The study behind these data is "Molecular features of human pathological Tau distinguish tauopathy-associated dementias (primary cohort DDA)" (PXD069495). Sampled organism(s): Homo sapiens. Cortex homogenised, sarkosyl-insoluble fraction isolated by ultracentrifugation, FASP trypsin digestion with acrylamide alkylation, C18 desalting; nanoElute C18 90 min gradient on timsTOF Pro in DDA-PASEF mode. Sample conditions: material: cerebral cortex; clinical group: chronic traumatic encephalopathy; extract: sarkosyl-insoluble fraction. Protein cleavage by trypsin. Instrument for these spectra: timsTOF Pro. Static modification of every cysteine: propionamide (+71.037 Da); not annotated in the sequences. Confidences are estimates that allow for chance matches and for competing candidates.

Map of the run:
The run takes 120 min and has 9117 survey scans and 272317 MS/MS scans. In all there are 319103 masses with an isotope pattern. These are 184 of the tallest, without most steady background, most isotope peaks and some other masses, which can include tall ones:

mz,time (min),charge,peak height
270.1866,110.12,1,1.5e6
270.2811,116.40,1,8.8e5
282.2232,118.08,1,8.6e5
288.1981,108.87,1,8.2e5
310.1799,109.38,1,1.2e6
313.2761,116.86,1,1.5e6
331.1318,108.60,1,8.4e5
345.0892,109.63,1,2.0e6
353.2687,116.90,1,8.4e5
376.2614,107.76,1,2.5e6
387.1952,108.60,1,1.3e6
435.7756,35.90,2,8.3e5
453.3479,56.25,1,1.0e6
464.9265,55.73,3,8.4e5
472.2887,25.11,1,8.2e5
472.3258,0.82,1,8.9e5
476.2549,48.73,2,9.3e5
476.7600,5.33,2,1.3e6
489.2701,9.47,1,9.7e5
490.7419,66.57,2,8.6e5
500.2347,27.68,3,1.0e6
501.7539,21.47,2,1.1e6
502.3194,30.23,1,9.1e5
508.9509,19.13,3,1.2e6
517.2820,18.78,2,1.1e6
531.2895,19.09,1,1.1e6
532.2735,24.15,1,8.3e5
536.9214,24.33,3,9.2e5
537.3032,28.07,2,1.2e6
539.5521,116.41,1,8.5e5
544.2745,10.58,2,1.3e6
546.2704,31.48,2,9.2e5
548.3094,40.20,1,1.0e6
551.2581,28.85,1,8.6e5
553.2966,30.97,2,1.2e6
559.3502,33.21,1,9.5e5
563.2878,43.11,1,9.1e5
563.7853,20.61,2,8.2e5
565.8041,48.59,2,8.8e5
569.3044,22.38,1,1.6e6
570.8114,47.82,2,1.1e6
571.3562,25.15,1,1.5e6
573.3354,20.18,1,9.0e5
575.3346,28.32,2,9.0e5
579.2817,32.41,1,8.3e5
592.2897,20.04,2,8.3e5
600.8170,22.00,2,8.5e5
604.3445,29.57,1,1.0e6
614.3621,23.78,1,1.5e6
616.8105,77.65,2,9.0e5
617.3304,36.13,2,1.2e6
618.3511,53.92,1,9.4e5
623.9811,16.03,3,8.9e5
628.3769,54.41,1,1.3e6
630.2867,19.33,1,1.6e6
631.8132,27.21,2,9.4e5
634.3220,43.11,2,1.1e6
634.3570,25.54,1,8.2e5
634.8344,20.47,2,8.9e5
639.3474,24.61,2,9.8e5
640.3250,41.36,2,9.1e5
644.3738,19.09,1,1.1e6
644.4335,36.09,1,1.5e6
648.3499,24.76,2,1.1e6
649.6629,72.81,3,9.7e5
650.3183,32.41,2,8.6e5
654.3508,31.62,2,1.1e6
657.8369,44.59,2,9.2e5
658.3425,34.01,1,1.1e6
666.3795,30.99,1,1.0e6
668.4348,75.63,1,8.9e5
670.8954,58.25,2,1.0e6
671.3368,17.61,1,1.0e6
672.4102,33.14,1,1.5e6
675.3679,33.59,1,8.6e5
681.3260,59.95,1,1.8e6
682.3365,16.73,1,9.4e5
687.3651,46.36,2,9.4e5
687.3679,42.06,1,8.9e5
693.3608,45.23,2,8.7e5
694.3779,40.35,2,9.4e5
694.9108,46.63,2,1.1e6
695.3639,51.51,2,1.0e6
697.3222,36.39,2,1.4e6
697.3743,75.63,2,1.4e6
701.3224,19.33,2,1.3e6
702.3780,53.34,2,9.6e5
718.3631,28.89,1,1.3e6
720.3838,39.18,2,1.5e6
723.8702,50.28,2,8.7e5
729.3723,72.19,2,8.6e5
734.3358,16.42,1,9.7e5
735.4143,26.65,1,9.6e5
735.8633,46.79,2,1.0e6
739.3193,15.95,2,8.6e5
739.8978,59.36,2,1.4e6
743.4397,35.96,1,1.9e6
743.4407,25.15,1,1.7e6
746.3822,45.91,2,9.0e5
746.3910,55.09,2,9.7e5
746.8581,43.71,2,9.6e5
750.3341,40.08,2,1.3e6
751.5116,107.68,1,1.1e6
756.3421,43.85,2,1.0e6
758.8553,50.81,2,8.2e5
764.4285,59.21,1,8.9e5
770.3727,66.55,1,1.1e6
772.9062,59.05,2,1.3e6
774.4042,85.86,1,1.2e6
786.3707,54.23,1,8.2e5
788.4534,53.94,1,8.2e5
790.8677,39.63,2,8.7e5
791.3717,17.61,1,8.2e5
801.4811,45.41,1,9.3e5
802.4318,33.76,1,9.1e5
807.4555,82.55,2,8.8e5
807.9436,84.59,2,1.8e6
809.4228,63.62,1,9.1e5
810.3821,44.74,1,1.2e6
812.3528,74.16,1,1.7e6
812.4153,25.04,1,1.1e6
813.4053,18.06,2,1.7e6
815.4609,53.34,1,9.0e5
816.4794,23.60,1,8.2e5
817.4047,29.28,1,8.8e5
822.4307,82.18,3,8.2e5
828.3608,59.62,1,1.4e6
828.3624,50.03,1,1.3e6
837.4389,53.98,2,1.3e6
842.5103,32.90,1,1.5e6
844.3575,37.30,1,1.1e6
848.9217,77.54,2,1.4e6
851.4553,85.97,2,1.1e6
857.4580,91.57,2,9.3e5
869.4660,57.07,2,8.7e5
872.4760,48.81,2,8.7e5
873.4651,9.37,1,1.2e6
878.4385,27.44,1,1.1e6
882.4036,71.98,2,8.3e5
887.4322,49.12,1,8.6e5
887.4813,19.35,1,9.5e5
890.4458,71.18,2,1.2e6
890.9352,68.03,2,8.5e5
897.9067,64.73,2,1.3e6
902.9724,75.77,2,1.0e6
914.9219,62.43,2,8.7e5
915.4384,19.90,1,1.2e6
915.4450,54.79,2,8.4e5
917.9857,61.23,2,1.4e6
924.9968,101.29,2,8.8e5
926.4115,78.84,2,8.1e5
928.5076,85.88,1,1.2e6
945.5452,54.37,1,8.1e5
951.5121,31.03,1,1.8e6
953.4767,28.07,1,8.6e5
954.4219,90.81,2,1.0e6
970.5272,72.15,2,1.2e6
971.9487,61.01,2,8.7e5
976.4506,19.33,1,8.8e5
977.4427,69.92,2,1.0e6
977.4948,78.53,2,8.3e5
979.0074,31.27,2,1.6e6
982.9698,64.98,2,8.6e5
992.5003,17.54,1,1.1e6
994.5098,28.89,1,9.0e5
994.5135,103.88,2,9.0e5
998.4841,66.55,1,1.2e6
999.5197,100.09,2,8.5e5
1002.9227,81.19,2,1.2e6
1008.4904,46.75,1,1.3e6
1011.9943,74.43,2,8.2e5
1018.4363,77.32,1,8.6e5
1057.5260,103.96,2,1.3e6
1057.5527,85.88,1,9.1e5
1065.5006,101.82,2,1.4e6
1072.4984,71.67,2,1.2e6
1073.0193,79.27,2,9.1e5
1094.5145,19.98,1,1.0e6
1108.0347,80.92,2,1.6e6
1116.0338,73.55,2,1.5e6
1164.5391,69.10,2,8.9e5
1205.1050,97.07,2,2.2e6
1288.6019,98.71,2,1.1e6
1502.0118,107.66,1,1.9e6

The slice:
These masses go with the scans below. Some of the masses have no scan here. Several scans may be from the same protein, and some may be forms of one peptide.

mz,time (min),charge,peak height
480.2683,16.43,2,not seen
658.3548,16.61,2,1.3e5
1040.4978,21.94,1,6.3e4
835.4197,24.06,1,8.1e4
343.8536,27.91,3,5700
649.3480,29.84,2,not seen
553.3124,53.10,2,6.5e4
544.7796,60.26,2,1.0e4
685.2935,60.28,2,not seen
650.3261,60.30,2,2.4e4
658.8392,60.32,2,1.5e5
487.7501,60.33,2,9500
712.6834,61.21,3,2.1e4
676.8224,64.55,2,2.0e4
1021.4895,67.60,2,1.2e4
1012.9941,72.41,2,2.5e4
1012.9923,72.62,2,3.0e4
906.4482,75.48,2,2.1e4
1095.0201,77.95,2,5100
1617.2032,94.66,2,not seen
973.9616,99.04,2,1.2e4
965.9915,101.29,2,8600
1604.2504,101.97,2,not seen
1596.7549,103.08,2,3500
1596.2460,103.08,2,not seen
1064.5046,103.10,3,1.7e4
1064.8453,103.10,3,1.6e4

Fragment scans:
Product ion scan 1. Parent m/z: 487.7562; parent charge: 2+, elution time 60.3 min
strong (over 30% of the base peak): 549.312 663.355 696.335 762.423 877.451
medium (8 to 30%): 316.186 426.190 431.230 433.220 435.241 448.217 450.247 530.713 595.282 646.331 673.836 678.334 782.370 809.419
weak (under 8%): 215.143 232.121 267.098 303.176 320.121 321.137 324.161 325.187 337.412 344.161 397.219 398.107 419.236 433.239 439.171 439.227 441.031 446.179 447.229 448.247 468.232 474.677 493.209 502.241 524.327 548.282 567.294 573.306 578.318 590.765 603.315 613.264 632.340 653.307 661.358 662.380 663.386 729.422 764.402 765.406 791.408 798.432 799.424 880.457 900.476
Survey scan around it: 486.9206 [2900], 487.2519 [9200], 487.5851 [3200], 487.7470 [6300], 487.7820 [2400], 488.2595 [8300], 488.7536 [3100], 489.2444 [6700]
Fragment matches: 303.176 y2; 450.247 y3; 549.312 y4; 663.355 y5; 762.423 y6; 877.451 y7; 439.227 y7(2+); 433.220 y3-17; 646.331 y5-17
Interpretation: PDVNVFQR
Assignment confidence: firm, 99%

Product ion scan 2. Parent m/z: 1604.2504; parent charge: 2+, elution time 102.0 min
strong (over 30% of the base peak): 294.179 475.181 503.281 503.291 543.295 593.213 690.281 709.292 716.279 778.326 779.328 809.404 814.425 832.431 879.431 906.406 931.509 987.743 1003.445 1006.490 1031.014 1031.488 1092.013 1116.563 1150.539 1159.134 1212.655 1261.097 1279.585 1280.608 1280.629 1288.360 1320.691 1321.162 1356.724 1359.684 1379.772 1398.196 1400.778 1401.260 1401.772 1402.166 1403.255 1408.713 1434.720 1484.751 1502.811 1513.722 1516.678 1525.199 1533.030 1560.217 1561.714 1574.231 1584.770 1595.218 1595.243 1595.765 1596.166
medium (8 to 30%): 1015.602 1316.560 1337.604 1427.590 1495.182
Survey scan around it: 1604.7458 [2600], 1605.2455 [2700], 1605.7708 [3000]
Fragment matches: 503.281 y5; 832.431 y8; 931.509 y9; 1279.585 y11; 1513.722 y13; 1584.770 y14; 778.326 b7; 814.425 y8-18; 1595.243 precursor-18(2+); 1595.765 precursor-17(2+); 779.328 b7 isotope
Interpretation: SEEM[Oxidation]TLAQLFLQSEAAYCCVSELGELGK
Assignment confidence: good, 90%

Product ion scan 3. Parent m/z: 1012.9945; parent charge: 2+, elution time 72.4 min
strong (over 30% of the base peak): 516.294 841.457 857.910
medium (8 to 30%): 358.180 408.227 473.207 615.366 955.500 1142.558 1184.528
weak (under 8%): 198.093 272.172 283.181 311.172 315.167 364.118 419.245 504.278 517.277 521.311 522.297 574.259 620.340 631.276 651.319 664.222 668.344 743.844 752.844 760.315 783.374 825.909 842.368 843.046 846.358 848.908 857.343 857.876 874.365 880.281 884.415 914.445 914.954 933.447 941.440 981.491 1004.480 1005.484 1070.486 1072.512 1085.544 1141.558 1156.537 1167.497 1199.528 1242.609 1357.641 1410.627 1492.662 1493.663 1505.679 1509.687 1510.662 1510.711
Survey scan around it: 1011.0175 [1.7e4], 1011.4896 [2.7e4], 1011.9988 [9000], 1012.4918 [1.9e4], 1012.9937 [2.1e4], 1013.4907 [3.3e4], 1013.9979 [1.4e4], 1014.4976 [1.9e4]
Fragment matches: 272.172 y2; 419.245 y3; 516.294 y4; 615.366 y5; 841.457 y7; 955.500 y8; 1141.558 y10; 1242.609 y11; 1357.641 y12; 668.344 b6; 783.374 b7; 884.415 b8; 941.440 b9; 1070.486 b10; 1184.528 b11; 1410.627 b13; 1509.687 b14; 651.319 b6-17; 1167.497 b11-17; 1492.662 b14-17; 1156.537 a11; 1004.480 precursor-17(2+); 1142.558 y10 isotope; 1493.663 b14-17 isotope
Interpretation: [Formyl]-ANIPIMDTGENPEVPFPR
Assignment confidence: tentative, 40%

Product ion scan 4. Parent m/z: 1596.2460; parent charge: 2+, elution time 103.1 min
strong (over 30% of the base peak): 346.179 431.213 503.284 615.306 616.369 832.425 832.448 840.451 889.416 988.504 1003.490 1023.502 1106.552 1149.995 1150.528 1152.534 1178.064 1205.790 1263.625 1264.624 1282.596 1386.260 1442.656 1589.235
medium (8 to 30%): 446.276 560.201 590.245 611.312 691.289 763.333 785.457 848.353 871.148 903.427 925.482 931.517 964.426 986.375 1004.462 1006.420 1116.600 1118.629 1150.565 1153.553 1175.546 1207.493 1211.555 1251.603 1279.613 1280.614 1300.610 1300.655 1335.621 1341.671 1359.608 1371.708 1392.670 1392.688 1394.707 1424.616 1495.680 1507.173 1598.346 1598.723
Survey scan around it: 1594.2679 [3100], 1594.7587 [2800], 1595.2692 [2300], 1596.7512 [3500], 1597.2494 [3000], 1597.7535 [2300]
Relative to scan 2, this peptide measures about 16.01 Da lighter. The peaks in common include scan 2's y5, y8, y9 and y11.
Fragment matches: 503.284 y5; 616.369 y6; 832.448 y8; 931.517 y9; 1279.613 y11; 1442.656 y12; 691.289 b6; 1003.490 b9; 1150.528 b10; 1263.625 b11; 1495.680 y13-18; 560.201 b5-18; 346.179 MTL internal; 1264.624 b11 isotope; 1280.614 y11 isotope
Interpretation: SEEMTLAQLFLQSEAAYCCVSELGELGK
Assignment confidence: good, 90%

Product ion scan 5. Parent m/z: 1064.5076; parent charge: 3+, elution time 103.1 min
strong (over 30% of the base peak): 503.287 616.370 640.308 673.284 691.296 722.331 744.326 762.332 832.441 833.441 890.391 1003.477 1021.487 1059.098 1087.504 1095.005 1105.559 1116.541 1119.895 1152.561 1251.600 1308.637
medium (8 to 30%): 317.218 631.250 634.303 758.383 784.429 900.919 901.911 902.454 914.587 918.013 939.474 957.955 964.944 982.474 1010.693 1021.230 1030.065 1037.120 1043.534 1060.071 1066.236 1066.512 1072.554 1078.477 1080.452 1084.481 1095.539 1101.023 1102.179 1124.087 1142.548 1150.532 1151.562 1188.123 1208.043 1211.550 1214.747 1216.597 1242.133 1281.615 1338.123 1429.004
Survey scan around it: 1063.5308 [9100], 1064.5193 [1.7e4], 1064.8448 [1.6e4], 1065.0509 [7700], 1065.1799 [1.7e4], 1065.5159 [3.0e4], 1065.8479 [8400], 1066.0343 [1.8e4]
The same neutral mass as scan 4, in a different charge state and at about the same time. Recurring here: scan 4's b6, b9, b10, y5, y6 and y8.
Fragment matches: 317.218 y3; 503.287 y5; 616.370 y6; 832.441 y8; 1105.559 y10; 640.308 y11(2+); 900.919 y16(2+); 964.944 y17(2+); 1021.487 y18(2+); 1095.005 y19(2+); 1151.562 y20(2+); 691.296 b6; 762.332 b7; 890.391 b8; 1003.477 b9; 1150.532 b10; 1142.548 y20-18(2+); 673.284 b6-18; 744.326 b7-18
Interpretation: SEEMTLAQLFLQSEAAYCCVSELGELGK
Assignment confidence: good, 90%

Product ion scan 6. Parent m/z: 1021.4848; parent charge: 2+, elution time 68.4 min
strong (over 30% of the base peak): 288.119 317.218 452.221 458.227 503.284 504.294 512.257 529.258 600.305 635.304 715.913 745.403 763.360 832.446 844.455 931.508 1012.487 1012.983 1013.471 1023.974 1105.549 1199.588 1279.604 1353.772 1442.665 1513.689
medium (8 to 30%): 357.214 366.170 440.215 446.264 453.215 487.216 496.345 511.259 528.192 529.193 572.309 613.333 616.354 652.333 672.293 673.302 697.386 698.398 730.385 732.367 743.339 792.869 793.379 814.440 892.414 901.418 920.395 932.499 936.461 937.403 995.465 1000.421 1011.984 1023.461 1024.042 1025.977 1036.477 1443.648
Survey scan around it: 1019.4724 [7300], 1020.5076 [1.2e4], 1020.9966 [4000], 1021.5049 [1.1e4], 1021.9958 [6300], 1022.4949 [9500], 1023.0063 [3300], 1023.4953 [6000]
Against scan 4, the neutral mass is about 1149.52 Da lighter. Shared peaks include scan 4's y5, y8, y9, y11 and y12.
Fragment matches: 317.218 y3; 446.264 y4; 503.284 y5; 745.403 y7; 832.446 y8; 931.508 y9; 1105.549 y10; 1279.604 y11; 1442.665 y12; 1513.689 y13; 792.869 y14(2+); 458.227 b4; 529.258 b5; 600.305 b6; 763.360 b7; 937.403 b8; 814.440 y8-18; 892.414 y16-17(2+); 440.215 b4-18; 511.259 b5-18; 920.395 b8-17; 1012.487 precursor-18(2+); 1012.983 precursor-17(2+); 288.119 SEA internal
Interpretation: LQSEAAYCCVSELGELGK
Assignment confidence: firm, 99%

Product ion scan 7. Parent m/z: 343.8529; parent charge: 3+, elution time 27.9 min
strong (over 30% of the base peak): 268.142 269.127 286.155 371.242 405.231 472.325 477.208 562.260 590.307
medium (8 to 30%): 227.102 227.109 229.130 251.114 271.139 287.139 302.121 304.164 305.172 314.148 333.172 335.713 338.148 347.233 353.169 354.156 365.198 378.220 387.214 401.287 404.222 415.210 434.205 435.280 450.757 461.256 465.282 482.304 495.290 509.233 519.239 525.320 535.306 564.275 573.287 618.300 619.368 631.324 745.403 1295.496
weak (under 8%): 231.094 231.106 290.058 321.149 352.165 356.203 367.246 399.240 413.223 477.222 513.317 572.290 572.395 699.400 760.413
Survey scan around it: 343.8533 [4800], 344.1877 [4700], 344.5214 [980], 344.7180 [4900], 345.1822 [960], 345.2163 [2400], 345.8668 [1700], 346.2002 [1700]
Fragment matches: 304.164 y2; 631.324 y5; 450.757 y7(2+); 286.155 b2; 399.240 b3; 287.139 y2-17; 434.205 y3-17; 268.142 b2-18; 269.127 b2-17; 371.242 a3; 367.246 RIP internal
Interpretation: ERIPT[Dehydrated]FER
Assignment confidence: good, 85%

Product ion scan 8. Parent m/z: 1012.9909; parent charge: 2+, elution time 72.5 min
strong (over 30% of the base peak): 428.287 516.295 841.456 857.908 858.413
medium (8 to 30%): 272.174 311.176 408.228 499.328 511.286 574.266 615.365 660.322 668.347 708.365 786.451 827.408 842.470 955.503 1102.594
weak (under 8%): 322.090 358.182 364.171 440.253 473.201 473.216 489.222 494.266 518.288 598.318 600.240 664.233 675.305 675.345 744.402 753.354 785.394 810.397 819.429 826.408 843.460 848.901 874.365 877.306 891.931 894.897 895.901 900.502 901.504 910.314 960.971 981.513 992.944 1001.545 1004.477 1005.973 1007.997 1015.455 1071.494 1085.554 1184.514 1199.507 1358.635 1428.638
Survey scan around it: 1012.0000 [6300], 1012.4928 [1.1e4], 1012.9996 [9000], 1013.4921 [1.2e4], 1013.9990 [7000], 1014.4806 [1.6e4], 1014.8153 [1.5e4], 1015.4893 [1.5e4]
Fragment matches: 272.174 y2; 516.295 y4; 615.365 y5; 744.402 y6; 841.456 y7; 955.503 y8; 668.347 b6; 1184.514 b11; 1004.477 precursor-17(2+)
Interpretation: [Formyl]-ANIPIMDTGENPEVPFPR
Assignment confidence: speculative, 30%

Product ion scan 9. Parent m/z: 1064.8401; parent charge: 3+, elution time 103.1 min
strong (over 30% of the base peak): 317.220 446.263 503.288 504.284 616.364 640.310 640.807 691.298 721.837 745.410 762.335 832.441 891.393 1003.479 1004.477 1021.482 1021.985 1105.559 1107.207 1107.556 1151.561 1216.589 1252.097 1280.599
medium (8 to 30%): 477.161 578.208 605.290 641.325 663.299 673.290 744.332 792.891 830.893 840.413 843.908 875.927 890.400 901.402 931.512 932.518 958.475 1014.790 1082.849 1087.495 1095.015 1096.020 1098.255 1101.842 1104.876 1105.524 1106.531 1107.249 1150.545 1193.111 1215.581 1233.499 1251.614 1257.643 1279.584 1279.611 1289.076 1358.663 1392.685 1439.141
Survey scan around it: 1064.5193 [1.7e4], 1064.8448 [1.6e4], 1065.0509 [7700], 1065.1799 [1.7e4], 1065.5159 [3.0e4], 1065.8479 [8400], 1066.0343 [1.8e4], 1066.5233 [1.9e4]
Fragment matches: 317.220 y3; 446.263 y4; 503.288 y5; 616.364 y6; 745.410 y7; 832.441 y8; 931.512 y9; 1105.559 y10; 1279.611 y11; 640.310 y11(2+); 721.837 y12(2+); 1021.482 y18(2+); 1095.015 y19(2+); 1151.561 y20(2+); 1215.581 y21(2+); 477.161 b4; 578.208 b5; 691.298 b6; 762.335 b7; 890.400 b8; 1003.479 b9; 1150.545 b10; 673.290 b6-18; 744.332 b7-18; 663.299 a6; 640.807 y11(2+) isotope; 932.518 y9 isotope; 1004.477 b9 isotope; 1021.985 y18(2+) isotope
Interpretation: SEEMTLAQLFLQSEAAYCCVSELGELGK with an M+1 precursor
Assignment confidence: good, 90%

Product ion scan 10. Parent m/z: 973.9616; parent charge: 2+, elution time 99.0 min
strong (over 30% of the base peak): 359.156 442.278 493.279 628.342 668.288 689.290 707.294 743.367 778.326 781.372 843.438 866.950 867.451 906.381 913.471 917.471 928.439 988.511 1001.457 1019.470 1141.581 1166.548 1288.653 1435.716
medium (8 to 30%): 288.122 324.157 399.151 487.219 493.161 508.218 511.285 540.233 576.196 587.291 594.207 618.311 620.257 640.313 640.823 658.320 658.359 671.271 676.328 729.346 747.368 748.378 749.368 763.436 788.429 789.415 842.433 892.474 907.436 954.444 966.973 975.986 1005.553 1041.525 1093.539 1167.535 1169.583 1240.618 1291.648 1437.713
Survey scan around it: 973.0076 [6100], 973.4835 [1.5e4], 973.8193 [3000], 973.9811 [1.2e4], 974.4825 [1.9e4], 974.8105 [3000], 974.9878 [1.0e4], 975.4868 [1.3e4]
Fragment matches: 324.157 y3; 540.233 y5; 668.288 y6; 781.372 y7; 928.439 y8; 1041.525 y9; 1169.583 y10; 1240.618 y11; 493.161 b4; 594.207 b5; 707.294 b6; 778.326 b7; 906.381 b8; 1019.470 b9; 1166.548 b10; 1437.713 y13-17; 576.196 b5-18; 1001.457 b9-18; 359.156 SEAA internal
Interpretation: SEEM[Oxidation]TLAQLFLQSEAAY
Assignment confidence: firm, 99%

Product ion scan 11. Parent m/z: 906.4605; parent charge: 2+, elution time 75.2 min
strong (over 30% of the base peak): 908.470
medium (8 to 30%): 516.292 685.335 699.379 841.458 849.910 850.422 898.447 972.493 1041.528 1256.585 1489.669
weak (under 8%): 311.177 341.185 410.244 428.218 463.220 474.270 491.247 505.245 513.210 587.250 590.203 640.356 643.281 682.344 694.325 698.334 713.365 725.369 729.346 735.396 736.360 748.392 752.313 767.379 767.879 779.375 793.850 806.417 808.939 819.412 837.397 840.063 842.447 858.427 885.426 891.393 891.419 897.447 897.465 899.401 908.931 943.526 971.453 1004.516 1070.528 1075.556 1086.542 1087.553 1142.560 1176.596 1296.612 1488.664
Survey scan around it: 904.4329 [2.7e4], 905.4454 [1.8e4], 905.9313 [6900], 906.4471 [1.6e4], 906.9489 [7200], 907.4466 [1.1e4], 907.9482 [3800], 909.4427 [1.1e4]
Fragment matches: 516.292 y4; 841.458 y7; 1488.664 y13; 849.910 y15(2+); 971.453 b9; 1296.612 b12; 897.447 precursor-18(2+)
Interpretation: IPIMDTGENPEVPFPR
Assignment confidence: tentative, 60%

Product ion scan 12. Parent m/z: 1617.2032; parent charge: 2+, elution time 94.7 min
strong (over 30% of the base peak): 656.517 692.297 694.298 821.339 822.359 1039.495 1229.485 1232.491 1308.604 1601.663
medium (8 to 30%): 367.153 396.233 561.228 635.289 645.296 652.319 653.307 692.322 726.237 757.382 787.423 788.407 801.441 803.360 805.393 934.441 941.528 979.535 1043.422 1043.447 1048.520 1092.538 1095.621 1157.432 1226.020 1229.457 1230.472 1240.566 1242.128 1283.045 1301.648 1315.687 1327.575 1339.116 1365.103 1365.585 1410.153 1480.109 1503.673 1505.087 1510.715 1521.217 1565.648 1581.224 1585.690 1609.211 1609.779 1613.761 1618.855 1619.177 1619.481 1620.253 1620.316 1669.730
Fragment matches: 692.297 y6; 821.339 y7; 934.441 y8; 1308.604 y12; 1365.103 y24(2+); 652.319 b5; 1043.422 b8; 1229.485 b10; 1283.045 y23-17(2+); 635.289 b5-17
Interpretation: TQQFFDEM[Oxidation]ADPDLLEESSSLLEPSEM[Oxidation]GR
Assignment confidence: good, 90%

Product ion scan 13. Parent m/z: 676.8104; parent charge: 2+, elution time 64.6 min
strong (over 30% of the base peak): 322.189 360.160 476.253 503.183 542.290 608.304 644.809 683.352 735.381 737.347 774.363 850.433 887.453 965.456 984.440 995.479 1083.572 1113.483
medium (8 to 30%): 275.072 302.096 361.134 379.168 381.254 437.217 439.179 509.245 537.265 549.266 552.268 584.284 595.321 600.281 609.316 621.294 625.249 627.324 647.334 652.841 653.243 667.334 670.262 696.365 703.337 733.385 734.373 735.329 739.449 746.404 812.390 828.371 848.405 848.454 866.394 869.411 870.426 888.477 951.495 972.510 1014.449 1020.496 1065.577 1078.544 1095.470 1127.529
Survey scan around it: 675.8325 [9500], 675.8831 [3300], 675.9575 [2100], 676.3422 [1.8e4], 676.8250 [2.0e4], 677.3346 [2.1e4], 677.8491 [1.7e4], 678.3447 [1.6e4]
Fragment matches: 537.265 y4; 608.304 y5; 737.347 y6; 850.433 y7; 965.456 y8; 1078.544 y9; 275.072 b2; 503.183 b4; 360.160 a3
Interpretation: [Formyl]-DMIDLEANFEK
Assignment confidence: fair, 80%

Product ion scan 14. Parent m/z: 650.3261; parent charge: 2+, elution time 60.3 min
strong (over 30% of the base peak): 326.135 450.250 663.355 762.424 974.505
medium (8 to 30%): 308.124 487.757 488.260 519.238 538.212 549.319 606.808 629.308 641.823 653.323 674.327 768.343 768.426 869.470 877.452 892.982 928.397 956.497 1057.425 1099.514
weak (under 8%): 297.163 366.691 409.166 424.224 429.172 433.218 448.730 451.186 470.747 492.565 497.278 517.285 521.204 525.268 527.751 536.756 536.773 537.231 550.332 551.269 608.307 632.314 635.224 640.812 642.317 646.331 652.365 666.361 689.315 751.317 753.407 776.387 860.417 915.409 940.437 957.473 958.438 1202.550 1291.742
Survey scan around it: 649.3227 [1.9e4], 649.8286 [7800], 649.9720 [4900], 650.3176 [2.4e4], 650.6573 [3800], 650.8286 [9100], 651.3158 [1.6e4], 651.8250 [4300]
Compared with scan 1, this peptide measures about 325.14 Da heavier. The peaks in common include scan 1's y3, y4, y5, y6 and y7.
Fragment matches: 450.250 y3; 549.319 y4; 663.355 y5; 762.424 y6; 877.452 y7; 974.505 y8; 487.757 y8(2+); 326.135 b3; 538.212 b5; 751.317 b7; 433.218 y3-17; 646.331 y5-17; 860.417 y7-17; 956.497 y8-18; 957.473 y8-17; 527.751 y9-17(2+); 308.124 b3-18; 525.268 PDVNV internal; 488.260 y8(2+) isotope
Interpretation: DLN[Ammonia-loss]PDVNVFQR
Assignment confidence: fair, 70%

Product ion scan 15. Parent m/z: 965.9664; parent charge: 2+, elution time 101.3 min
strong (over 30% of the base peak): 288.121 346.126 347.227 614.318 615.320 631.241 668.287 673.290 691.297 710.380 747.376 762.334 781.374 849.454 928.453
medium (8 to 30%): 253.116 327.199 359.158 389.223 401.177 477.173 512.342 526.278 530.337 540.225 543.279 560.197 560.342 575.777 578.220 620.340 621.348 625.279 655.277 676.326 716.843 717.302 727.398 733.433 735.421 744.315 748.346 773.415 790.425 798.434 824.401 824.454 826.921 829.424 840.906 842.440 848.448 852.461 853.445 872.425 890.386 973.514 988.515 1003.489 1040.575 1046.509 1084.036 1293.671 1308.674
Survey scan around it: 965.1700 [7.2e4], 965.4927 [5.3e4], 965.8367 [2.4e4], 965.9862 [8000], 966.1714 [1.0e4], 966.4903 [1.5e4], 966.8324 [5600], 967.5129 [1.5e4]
Relative to scan 10, the neutral mass is about 15.99 Da lighter. Recurring here: scan 10's y5, y6, y7 and y8. Shifted by that mass: scan 10's b4 to 477.173, b5 to 578.220, b6 to 691.297, b7 to 762.334, b8 to 890.386.
Fragment matches: 253.116 y2; 540.225 y5; 668.287 y6; 781.374 y7; 928.453 y8; 346.126 b3; 477.173 b4; 578.220 b5; 691.297 b6; 762.334 b7; 890.386 b8; 1003.489 b9; 560.197 b5-18; 673.290 b6-18; 744.315 b7-18; 288.121 SEA internal; 359.158 SEAA internal
Interpretation: SEEMTLAQLFLQSEAAY
Assignment confidence: firm, 99%

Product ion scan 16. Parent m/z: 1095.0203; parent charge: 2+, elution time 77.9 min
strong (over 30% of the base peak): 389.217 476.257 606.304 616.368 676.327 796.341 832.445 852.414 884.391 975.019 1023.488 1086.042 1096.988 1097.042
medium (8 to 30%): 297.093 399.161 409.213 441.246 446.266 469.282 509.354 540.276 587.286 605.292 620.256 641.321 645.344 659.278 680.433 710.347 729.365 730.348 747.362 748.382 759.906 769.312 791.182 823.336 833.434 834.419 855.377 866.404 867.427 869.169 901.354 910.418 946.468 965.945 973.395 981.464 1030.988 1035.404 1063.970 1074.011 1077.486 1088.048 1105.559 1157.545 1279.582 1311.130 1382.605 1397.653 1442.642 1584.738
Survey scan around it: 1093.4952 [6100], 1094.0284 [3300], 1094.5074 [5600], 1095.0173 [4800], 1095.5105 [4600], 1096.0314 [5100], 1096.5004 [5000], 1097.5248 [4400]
Against scan 6, the neutral mass is about 147.07 Da heavier. Shared peaks include that scan's y4, y8, y10, y11 and y12. Moved by the same mass: that scan's b4 to 605.292 (b5 here), b5 to 676.327 (b6 here), b6 to 747.362 (b7 here), b7 to 910.418 (b8 here).
Fragment matches: 446.266 y4; 616.368 y6; 832.445 y8; 1105.559 y10; 1279.582 y11; 1442.642 y12; 1584.738 y14; 389.217 b3; 476.257 b4; 605.292 b5; 676.327 b6; 747.362 b7; 910.418 b8; 587.286 b5-18; 729.365 b7-18; 730.348 b7-17
Interpretation: FLQSEAAYCCVSELGELGK
Assignment confidence: firm, 99%

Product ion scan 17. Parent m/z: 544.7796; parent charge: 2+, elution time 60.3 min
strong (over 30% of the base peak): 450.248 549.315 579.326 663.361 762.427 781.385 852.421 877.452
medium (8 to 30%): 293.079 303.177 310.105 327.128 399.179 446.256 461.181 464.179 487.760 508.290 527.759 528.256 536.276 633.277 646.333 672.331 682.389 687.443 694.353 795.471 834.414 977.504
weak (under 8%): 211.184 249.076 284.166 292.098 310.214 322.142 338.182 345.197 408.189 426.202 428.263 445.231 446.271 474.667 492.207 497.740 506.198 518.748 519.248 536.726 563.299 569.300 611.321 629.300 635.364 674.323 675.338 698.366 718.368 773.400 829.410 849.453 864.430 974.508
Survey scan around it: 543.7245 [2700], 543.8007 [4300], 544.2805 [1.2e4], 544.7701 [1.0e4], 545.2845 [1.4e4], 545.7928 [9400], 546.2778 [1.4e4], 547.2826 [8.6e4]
Relative to scan 1, this peptide measures about 114.05 Da heavier. Shared peaks include that scan's y2, y3, y4, y5, y6 and y7.
Fragment matches: 303.177 y2; 450.248 y3; 549.315 y4; 663.361 y5; 762.427 y6; 877.452 y7; 974.508 y8; 487.760 y8(2+); 327.128 b3; 426.202 b4; 646.333 y5-17; 310.105 b3-17; 408.189 b4-18
Interpretation: NPDVNVFQR
Assignment confidence: firm, 99%

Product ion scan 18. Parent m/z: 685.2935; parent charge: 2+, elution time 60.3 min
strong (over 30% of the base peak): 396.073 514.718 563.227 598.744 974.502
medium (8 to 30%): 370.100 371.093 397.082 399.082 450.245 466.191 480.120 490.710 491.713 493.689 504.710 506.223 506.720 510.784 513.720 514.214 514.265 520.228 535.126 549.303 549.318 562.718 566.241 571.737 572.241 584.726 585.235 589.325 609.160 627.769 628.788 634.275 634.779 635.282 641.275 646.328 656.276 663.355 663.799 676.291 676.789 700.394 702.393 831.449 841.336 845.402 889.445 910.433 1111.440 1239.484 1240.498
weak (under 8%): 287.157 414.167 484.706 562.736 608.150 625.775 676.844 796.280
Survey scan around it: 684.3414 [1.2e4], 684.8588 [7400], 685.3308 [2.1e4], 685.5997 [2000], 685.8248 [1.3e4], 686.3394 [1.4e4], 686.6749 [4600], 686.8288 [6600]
Relative to scan 17, the neutral mass is about 281.03 Da heavier. Shared peaks include that scan's y3, y4, y5 and y8. Shifted by that mass: scan 17's b3 to 608.150 (b5 here).
Fragment matches: 450.245 y3; 549.318 y4; 663.355 y5; 974.502 y8; 396.073 b3; 608.150 b5; 646.328 y5-17
Interpretation: DLNPDVNVFQR + an iron(III) ion in place of three protons (+52.911 Da) (site open)
Assignment confidence: good, 90%

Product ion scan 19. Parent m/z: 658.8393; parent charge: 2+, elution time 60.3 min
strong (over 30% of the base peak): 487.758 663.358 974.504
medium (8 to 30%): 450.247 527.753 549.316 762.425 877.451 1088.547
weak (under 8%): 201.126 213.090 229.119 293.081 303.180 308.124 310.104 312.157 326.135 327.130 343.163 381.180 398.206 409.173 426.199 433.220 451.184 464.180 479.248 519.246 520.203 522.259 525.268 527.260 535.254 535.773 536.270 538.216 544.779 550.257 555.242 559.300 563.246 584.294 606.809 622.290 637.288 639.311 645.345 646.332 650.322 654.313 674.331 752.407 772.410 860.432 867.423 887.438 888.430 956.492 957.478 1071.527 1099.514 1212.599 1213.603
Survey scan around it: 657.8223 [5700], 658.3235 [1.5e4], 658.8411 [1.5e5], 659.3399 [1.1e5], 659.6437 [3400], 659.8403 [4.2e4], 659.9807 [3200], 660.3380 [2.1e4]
Compared with scan 18, this peptide measures about 52.91 Da lighter. Recurring here: scan 18's y3, y4, y5 and y8. Moved by the same mass: that scan's b3 to 343.163, b5 to 555.242.
Fragment matches: 303.180 y2; 450.247 y3; 549.316 y4; 663.358 y5; 762.425 y6; 877.451 y7; 974.504 y8; 487.758 y8(2+); 1088.547 y9; 544.779 y9(2+); 229.119 b2; 343.163 b3; 555.242 b5; 654.313 b6; 867.423 b8; 433.220 y3-17; 646.332 y5-17; 860.432 y7-17; 956.492 y8-18; 957.478 y8-17; 479.248 y8-17(2+); 1071.527 y9-17; 535.773 y9-18(2+); 536.270 y9-17(2+); 326.135 b3-17; 538.216 b5-17; 637.288 b6-17; 201.126 a2; 650.322 precursor-17(2+); 213.090 PD internal; 312.157 PDV internal; 327.130 NPD internal; 426.199 NPDV internal; 525.268 PDVNV internal
Interpretation: DLNPDVNVFQR
Assignment confidence: firm, 99%

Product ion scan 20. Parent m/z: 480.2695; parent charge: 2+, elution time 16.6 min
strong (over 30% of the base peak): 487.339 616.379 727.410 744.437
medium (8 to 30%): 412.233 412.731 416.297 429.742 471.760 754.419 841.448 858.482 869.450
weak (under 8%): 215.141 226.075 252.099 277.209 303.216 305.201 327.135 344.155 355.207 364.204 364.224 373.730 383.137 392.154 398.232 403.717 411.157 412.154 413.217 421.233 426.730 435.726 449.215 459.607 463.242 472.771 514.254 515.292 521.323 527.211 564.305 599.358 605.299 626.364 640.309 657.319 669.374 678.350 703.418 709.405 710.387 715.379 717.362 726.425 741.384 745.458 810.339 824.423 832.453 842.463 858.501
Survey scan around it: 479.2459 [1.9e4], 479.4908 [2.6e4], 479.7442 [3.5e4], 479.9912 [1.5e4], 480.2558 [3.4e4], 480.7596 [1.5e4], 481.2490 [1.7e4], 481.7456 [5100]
Fragment matches: 303.216 y2; 416.297 y3; 487.339 y4; 616.379 y5; 744.437 y6; 858.482 y7; 429.742 y7(2+); 344.155 b3; 657.319 b6; 599.358 y5-17; 726.425 y6-18; 727.410 y6-17; 364.204 y6-17(2+); 841.448 y7-17; 421.233 y7-17(2+); 327.135 b3-17; 527.211 b5-17; 471.760 precursor-17(2+)
Interpretation: TNQEALKR
Assignment confidence: firm, 99%

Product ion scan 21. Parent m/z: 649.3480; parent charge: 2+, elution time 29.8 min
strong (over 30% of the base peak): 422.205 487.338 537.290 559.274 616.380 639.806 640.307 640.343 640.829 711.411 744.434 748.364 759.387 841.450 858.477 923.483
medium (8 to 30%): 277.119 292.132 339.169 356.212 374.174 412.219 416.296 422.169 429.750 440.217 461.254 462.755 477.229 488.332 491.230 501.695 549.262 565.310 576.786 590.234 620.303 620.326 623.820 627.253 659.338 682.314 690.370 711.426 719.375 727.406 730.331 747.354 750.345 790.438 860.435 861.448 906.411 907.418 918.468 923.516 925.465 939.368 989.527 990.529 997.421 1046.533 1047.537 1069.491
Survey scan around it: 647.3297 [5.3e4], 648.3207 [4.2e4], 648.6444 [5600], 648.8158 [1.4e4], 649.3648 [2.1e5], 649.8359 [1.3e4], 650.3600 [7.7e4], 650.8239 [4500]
Against scan 20, the neutral mass is about 338.16 Da heavier. Recurring here: that scan's y3, y4, y5, y6, y7 and y7(2+). Shifted by that mass: scan 20's b3 to 682.314 (b6 here).
Fragment matches: 416.296 y3; 487.338 y4; 616.380 y5; 744.434 y6; 858.477 y7; 429.750 y7(2+); 537.290 y9(2+); 339.169 b3; 440.217 b4; 682.314 b6; 727.406 y6-17; 841.450 y7-17; 422.205 b4-18; 412.219 a4; 640.343 precursor-18(2+); 640.829 precursor-17(2+)
Interpretation: [Glu->pyro-Glu]-EINTNQEALKR
Assignment confidence: fair, 70%

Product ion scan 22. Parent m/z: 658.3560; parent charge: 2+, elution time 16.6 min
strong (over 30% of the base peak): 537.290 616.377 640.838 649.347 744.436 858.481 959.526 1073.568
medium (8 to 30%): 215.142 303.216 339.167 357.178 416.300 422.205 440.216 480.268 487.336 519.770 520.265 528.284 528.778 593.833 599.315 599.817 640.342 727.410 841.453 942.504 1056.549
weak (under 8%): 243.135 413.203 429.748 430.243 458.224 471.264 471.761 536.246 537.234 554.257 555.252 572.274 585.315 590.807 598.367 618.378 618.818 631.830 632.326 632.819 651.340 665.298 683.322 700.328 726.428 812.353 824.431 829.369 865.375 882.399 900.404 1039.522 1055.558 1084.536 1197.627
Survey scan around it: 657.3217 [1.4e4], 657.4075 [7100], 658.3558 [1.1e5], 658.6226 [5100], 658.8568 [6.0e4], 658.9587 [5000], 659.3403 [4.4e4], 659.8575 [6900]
Compared with scan 20, this peptide measures about 356.17 Da heavier. Recurring here: scan 20's y2, y3, y4, y5, y6, y7 and y7(2+). Moved by the same mass: that scan's b3 to 700.328 (b6 here).
Fragment matches: 303.216 y2; 416.300 y3; 487.336 y4; 616.377 y5; 744.436 y6; 858.481 y7; 429.748 y7(2+); 959.526 y8; 480.268 y8(2+); 1073.568 y9; 537.290 y9(2+); 593.833 y10(2+); 243.135 b2; 357.178 b3; 458.224 b4; 572.274 b5; 700.328 b6; 829.369 b7; 900.404 b8; 598.367 y5-18; 726.428 y6-18; 727.410 y6-17; 841.453 y7-17; 942.504 y8-17; 471.264 y8-18(2+); 471.761 y8-17(2+); 1055.558 y9-18; 1056.549 y9-17; 528.284 y9-18(2+); 528.778 y9-17(2+); 585.315 y10-17(2+); 339.167 b3-18; 440.216 b4-18; 554.257 b5-18; 812.353 b7-17; 882.399 b8-18; 215.142 a2; 649.347 precursor-18(2+)
Interpretation: EINTNQEALKR
Assignment confidence: firm, 99%

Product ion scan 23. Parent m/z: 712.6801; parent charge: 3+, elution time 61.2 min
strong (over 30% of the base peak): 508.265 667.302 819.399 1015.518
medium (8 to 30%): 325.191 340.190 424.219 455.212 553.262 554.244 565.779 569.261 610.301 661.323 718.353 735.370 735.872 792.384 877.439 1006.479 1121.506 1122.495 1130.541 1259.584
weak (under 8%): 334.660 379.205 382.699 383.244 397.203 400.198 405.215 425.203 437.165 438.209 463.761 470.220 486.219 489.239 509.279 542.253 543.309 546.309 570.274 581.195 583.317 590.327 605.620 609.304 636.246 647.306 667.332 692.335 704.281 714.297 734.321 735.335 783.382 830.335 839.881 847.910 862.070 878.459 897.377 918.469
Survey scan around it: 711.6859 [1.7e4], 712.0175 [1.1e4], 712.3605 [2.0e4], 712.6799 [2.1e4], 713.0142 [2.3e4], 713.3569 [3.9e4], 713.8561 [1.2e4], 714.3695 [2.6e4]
Fragment matches: 383.244 y3; 546.309 y4; 661.323 y5; 718.353 y6; 819.399 y7; 918.469 y8; 1015.518 y9; 508.265 y9(2+); 1130.541 y10; 565.779 y10(2+); 1259.584 y11; 735.370 y13(2+); 792.384 y14(2+); 847.910 y15(2+); 553.262 b5; 667.302 b6; 877.439 b8; 1006.479 b9; 1121.506 b10; 783.382 y14-18(2+); 424.219 b4-18; 425.203 b4-17; 400.198 YVH internal; 437.165 TGDY internal; 455.212 PLED internal; 735.872 y13(2+) isotope
Interpretation: QAEIE[Dehydrated]NPLEDPVTGDYVHK
Assignment confidence: fair, 65%

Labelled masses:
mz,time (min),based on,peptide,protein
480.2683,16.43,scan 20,TNQEALKR,ATP6V0A1
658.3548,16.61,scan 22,EINTNQEALKR,ATP6V0A1
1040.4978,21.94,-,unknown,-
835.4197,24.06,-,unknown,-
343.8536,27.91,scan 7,ERIPT[Dehydrated]FER,ATP6V0A1
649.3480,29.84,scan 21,[Glu->pyro-Glu]-EINTNQEALKR (uncertain),"ATP6V0A1, if the peptide is right"
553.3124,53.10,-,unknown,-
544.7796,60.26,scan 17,NPDVNVFQR,ATP6V0A1
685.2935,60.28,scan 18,DLNPDVNVFQR with an iron(III) ion in place of three protons (+52.911 Da) (unlocalised),ATP6V0A1
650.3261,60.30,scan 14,DLN[Ammonia-loss]PDVNVFQR (uncertain),"ATP6V0A1, if the peptide is right"
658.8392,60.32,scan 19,DLNPDVNVFQR,ATP6V0A1
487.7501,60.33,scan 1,PDVNVFQR,ATP6V0A1
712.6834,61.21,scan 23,QAEIE[Dehydrated]NPLEDPVTGDYVHK (uncertain),"ATP6V0A1, if the peptide is right"
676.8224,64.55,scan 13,[Formyl]-DMIDLEANFEK (uncertain),"ATP6V0A1, if the peptide is right"
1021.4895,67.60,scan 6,LQSEAAYCCVSELGELGK,ATP6V0A1
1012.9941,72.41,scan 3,[Formyl]-ANIPIMDTGENPEVPFPR (only a guess),"ATP6V0A1, if the peptide is right"
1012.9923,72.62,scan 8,[Formyl]-ANIPIMDTGENPEVPFPR (only a guess),"ATP6V0A1, if the peptide is right"
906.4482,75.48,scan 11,IPIMDTGENPEVPFPR (uncertain),"ATP6V0A1, if the peptide is right"
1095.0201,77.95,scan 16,FLQSEAAYCCVSELGELGK,ATP6V0A1
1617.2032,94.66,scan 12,TQQFFDEM[Oxidation]ADPDLLEESSSLLEPSEM[Oxidation]GR,ATP6V0A1
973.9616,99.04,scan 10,SEEM[Oxidation]TLAQLFLQSEAAY,ATP6V0A1
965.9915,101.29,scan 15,SEEMTLAQLFLQSEAAY,ATP6V0A1
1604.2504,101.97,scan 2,SEEM[Oxidation]TLAQLFLQSEAAYCCVSELGELGK,ATP6V0A1
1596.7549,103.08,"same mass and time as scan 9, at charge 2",SEEMTLAQLFLQSEAAYCCVSELGELGK with an M+1 precursor,ATP6V0A1
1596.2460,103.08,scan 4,SEEMTLAQLFLQSEAAYCCVSELGELGK,ATP6V0A1
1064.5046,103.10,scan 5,SEEMTLAQLFLQSEAAYCCVSELGELGK,ATP6V0A1
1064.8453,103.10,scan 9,SEEMTLAQLFLQSEAAYCCVSELGELGK with an M+1 precursor,ATP6V0A1

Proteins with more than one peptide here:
- Scans 1, 2, 4, 5, 6, 7, 9, 10, 12, 15, 16, 17, 18, 19, 20 and 22: 11 peptides of V-type proton ATPase 116 kDa subunit a 1 (ATP6V0A1, Q93050). These scans cover residues 7-34, 39-49, 110-120, 135-162 and 178-185 of its 837 residues. Scans 3, 8, 11, 13, 14, 21 and 23 may belong here too.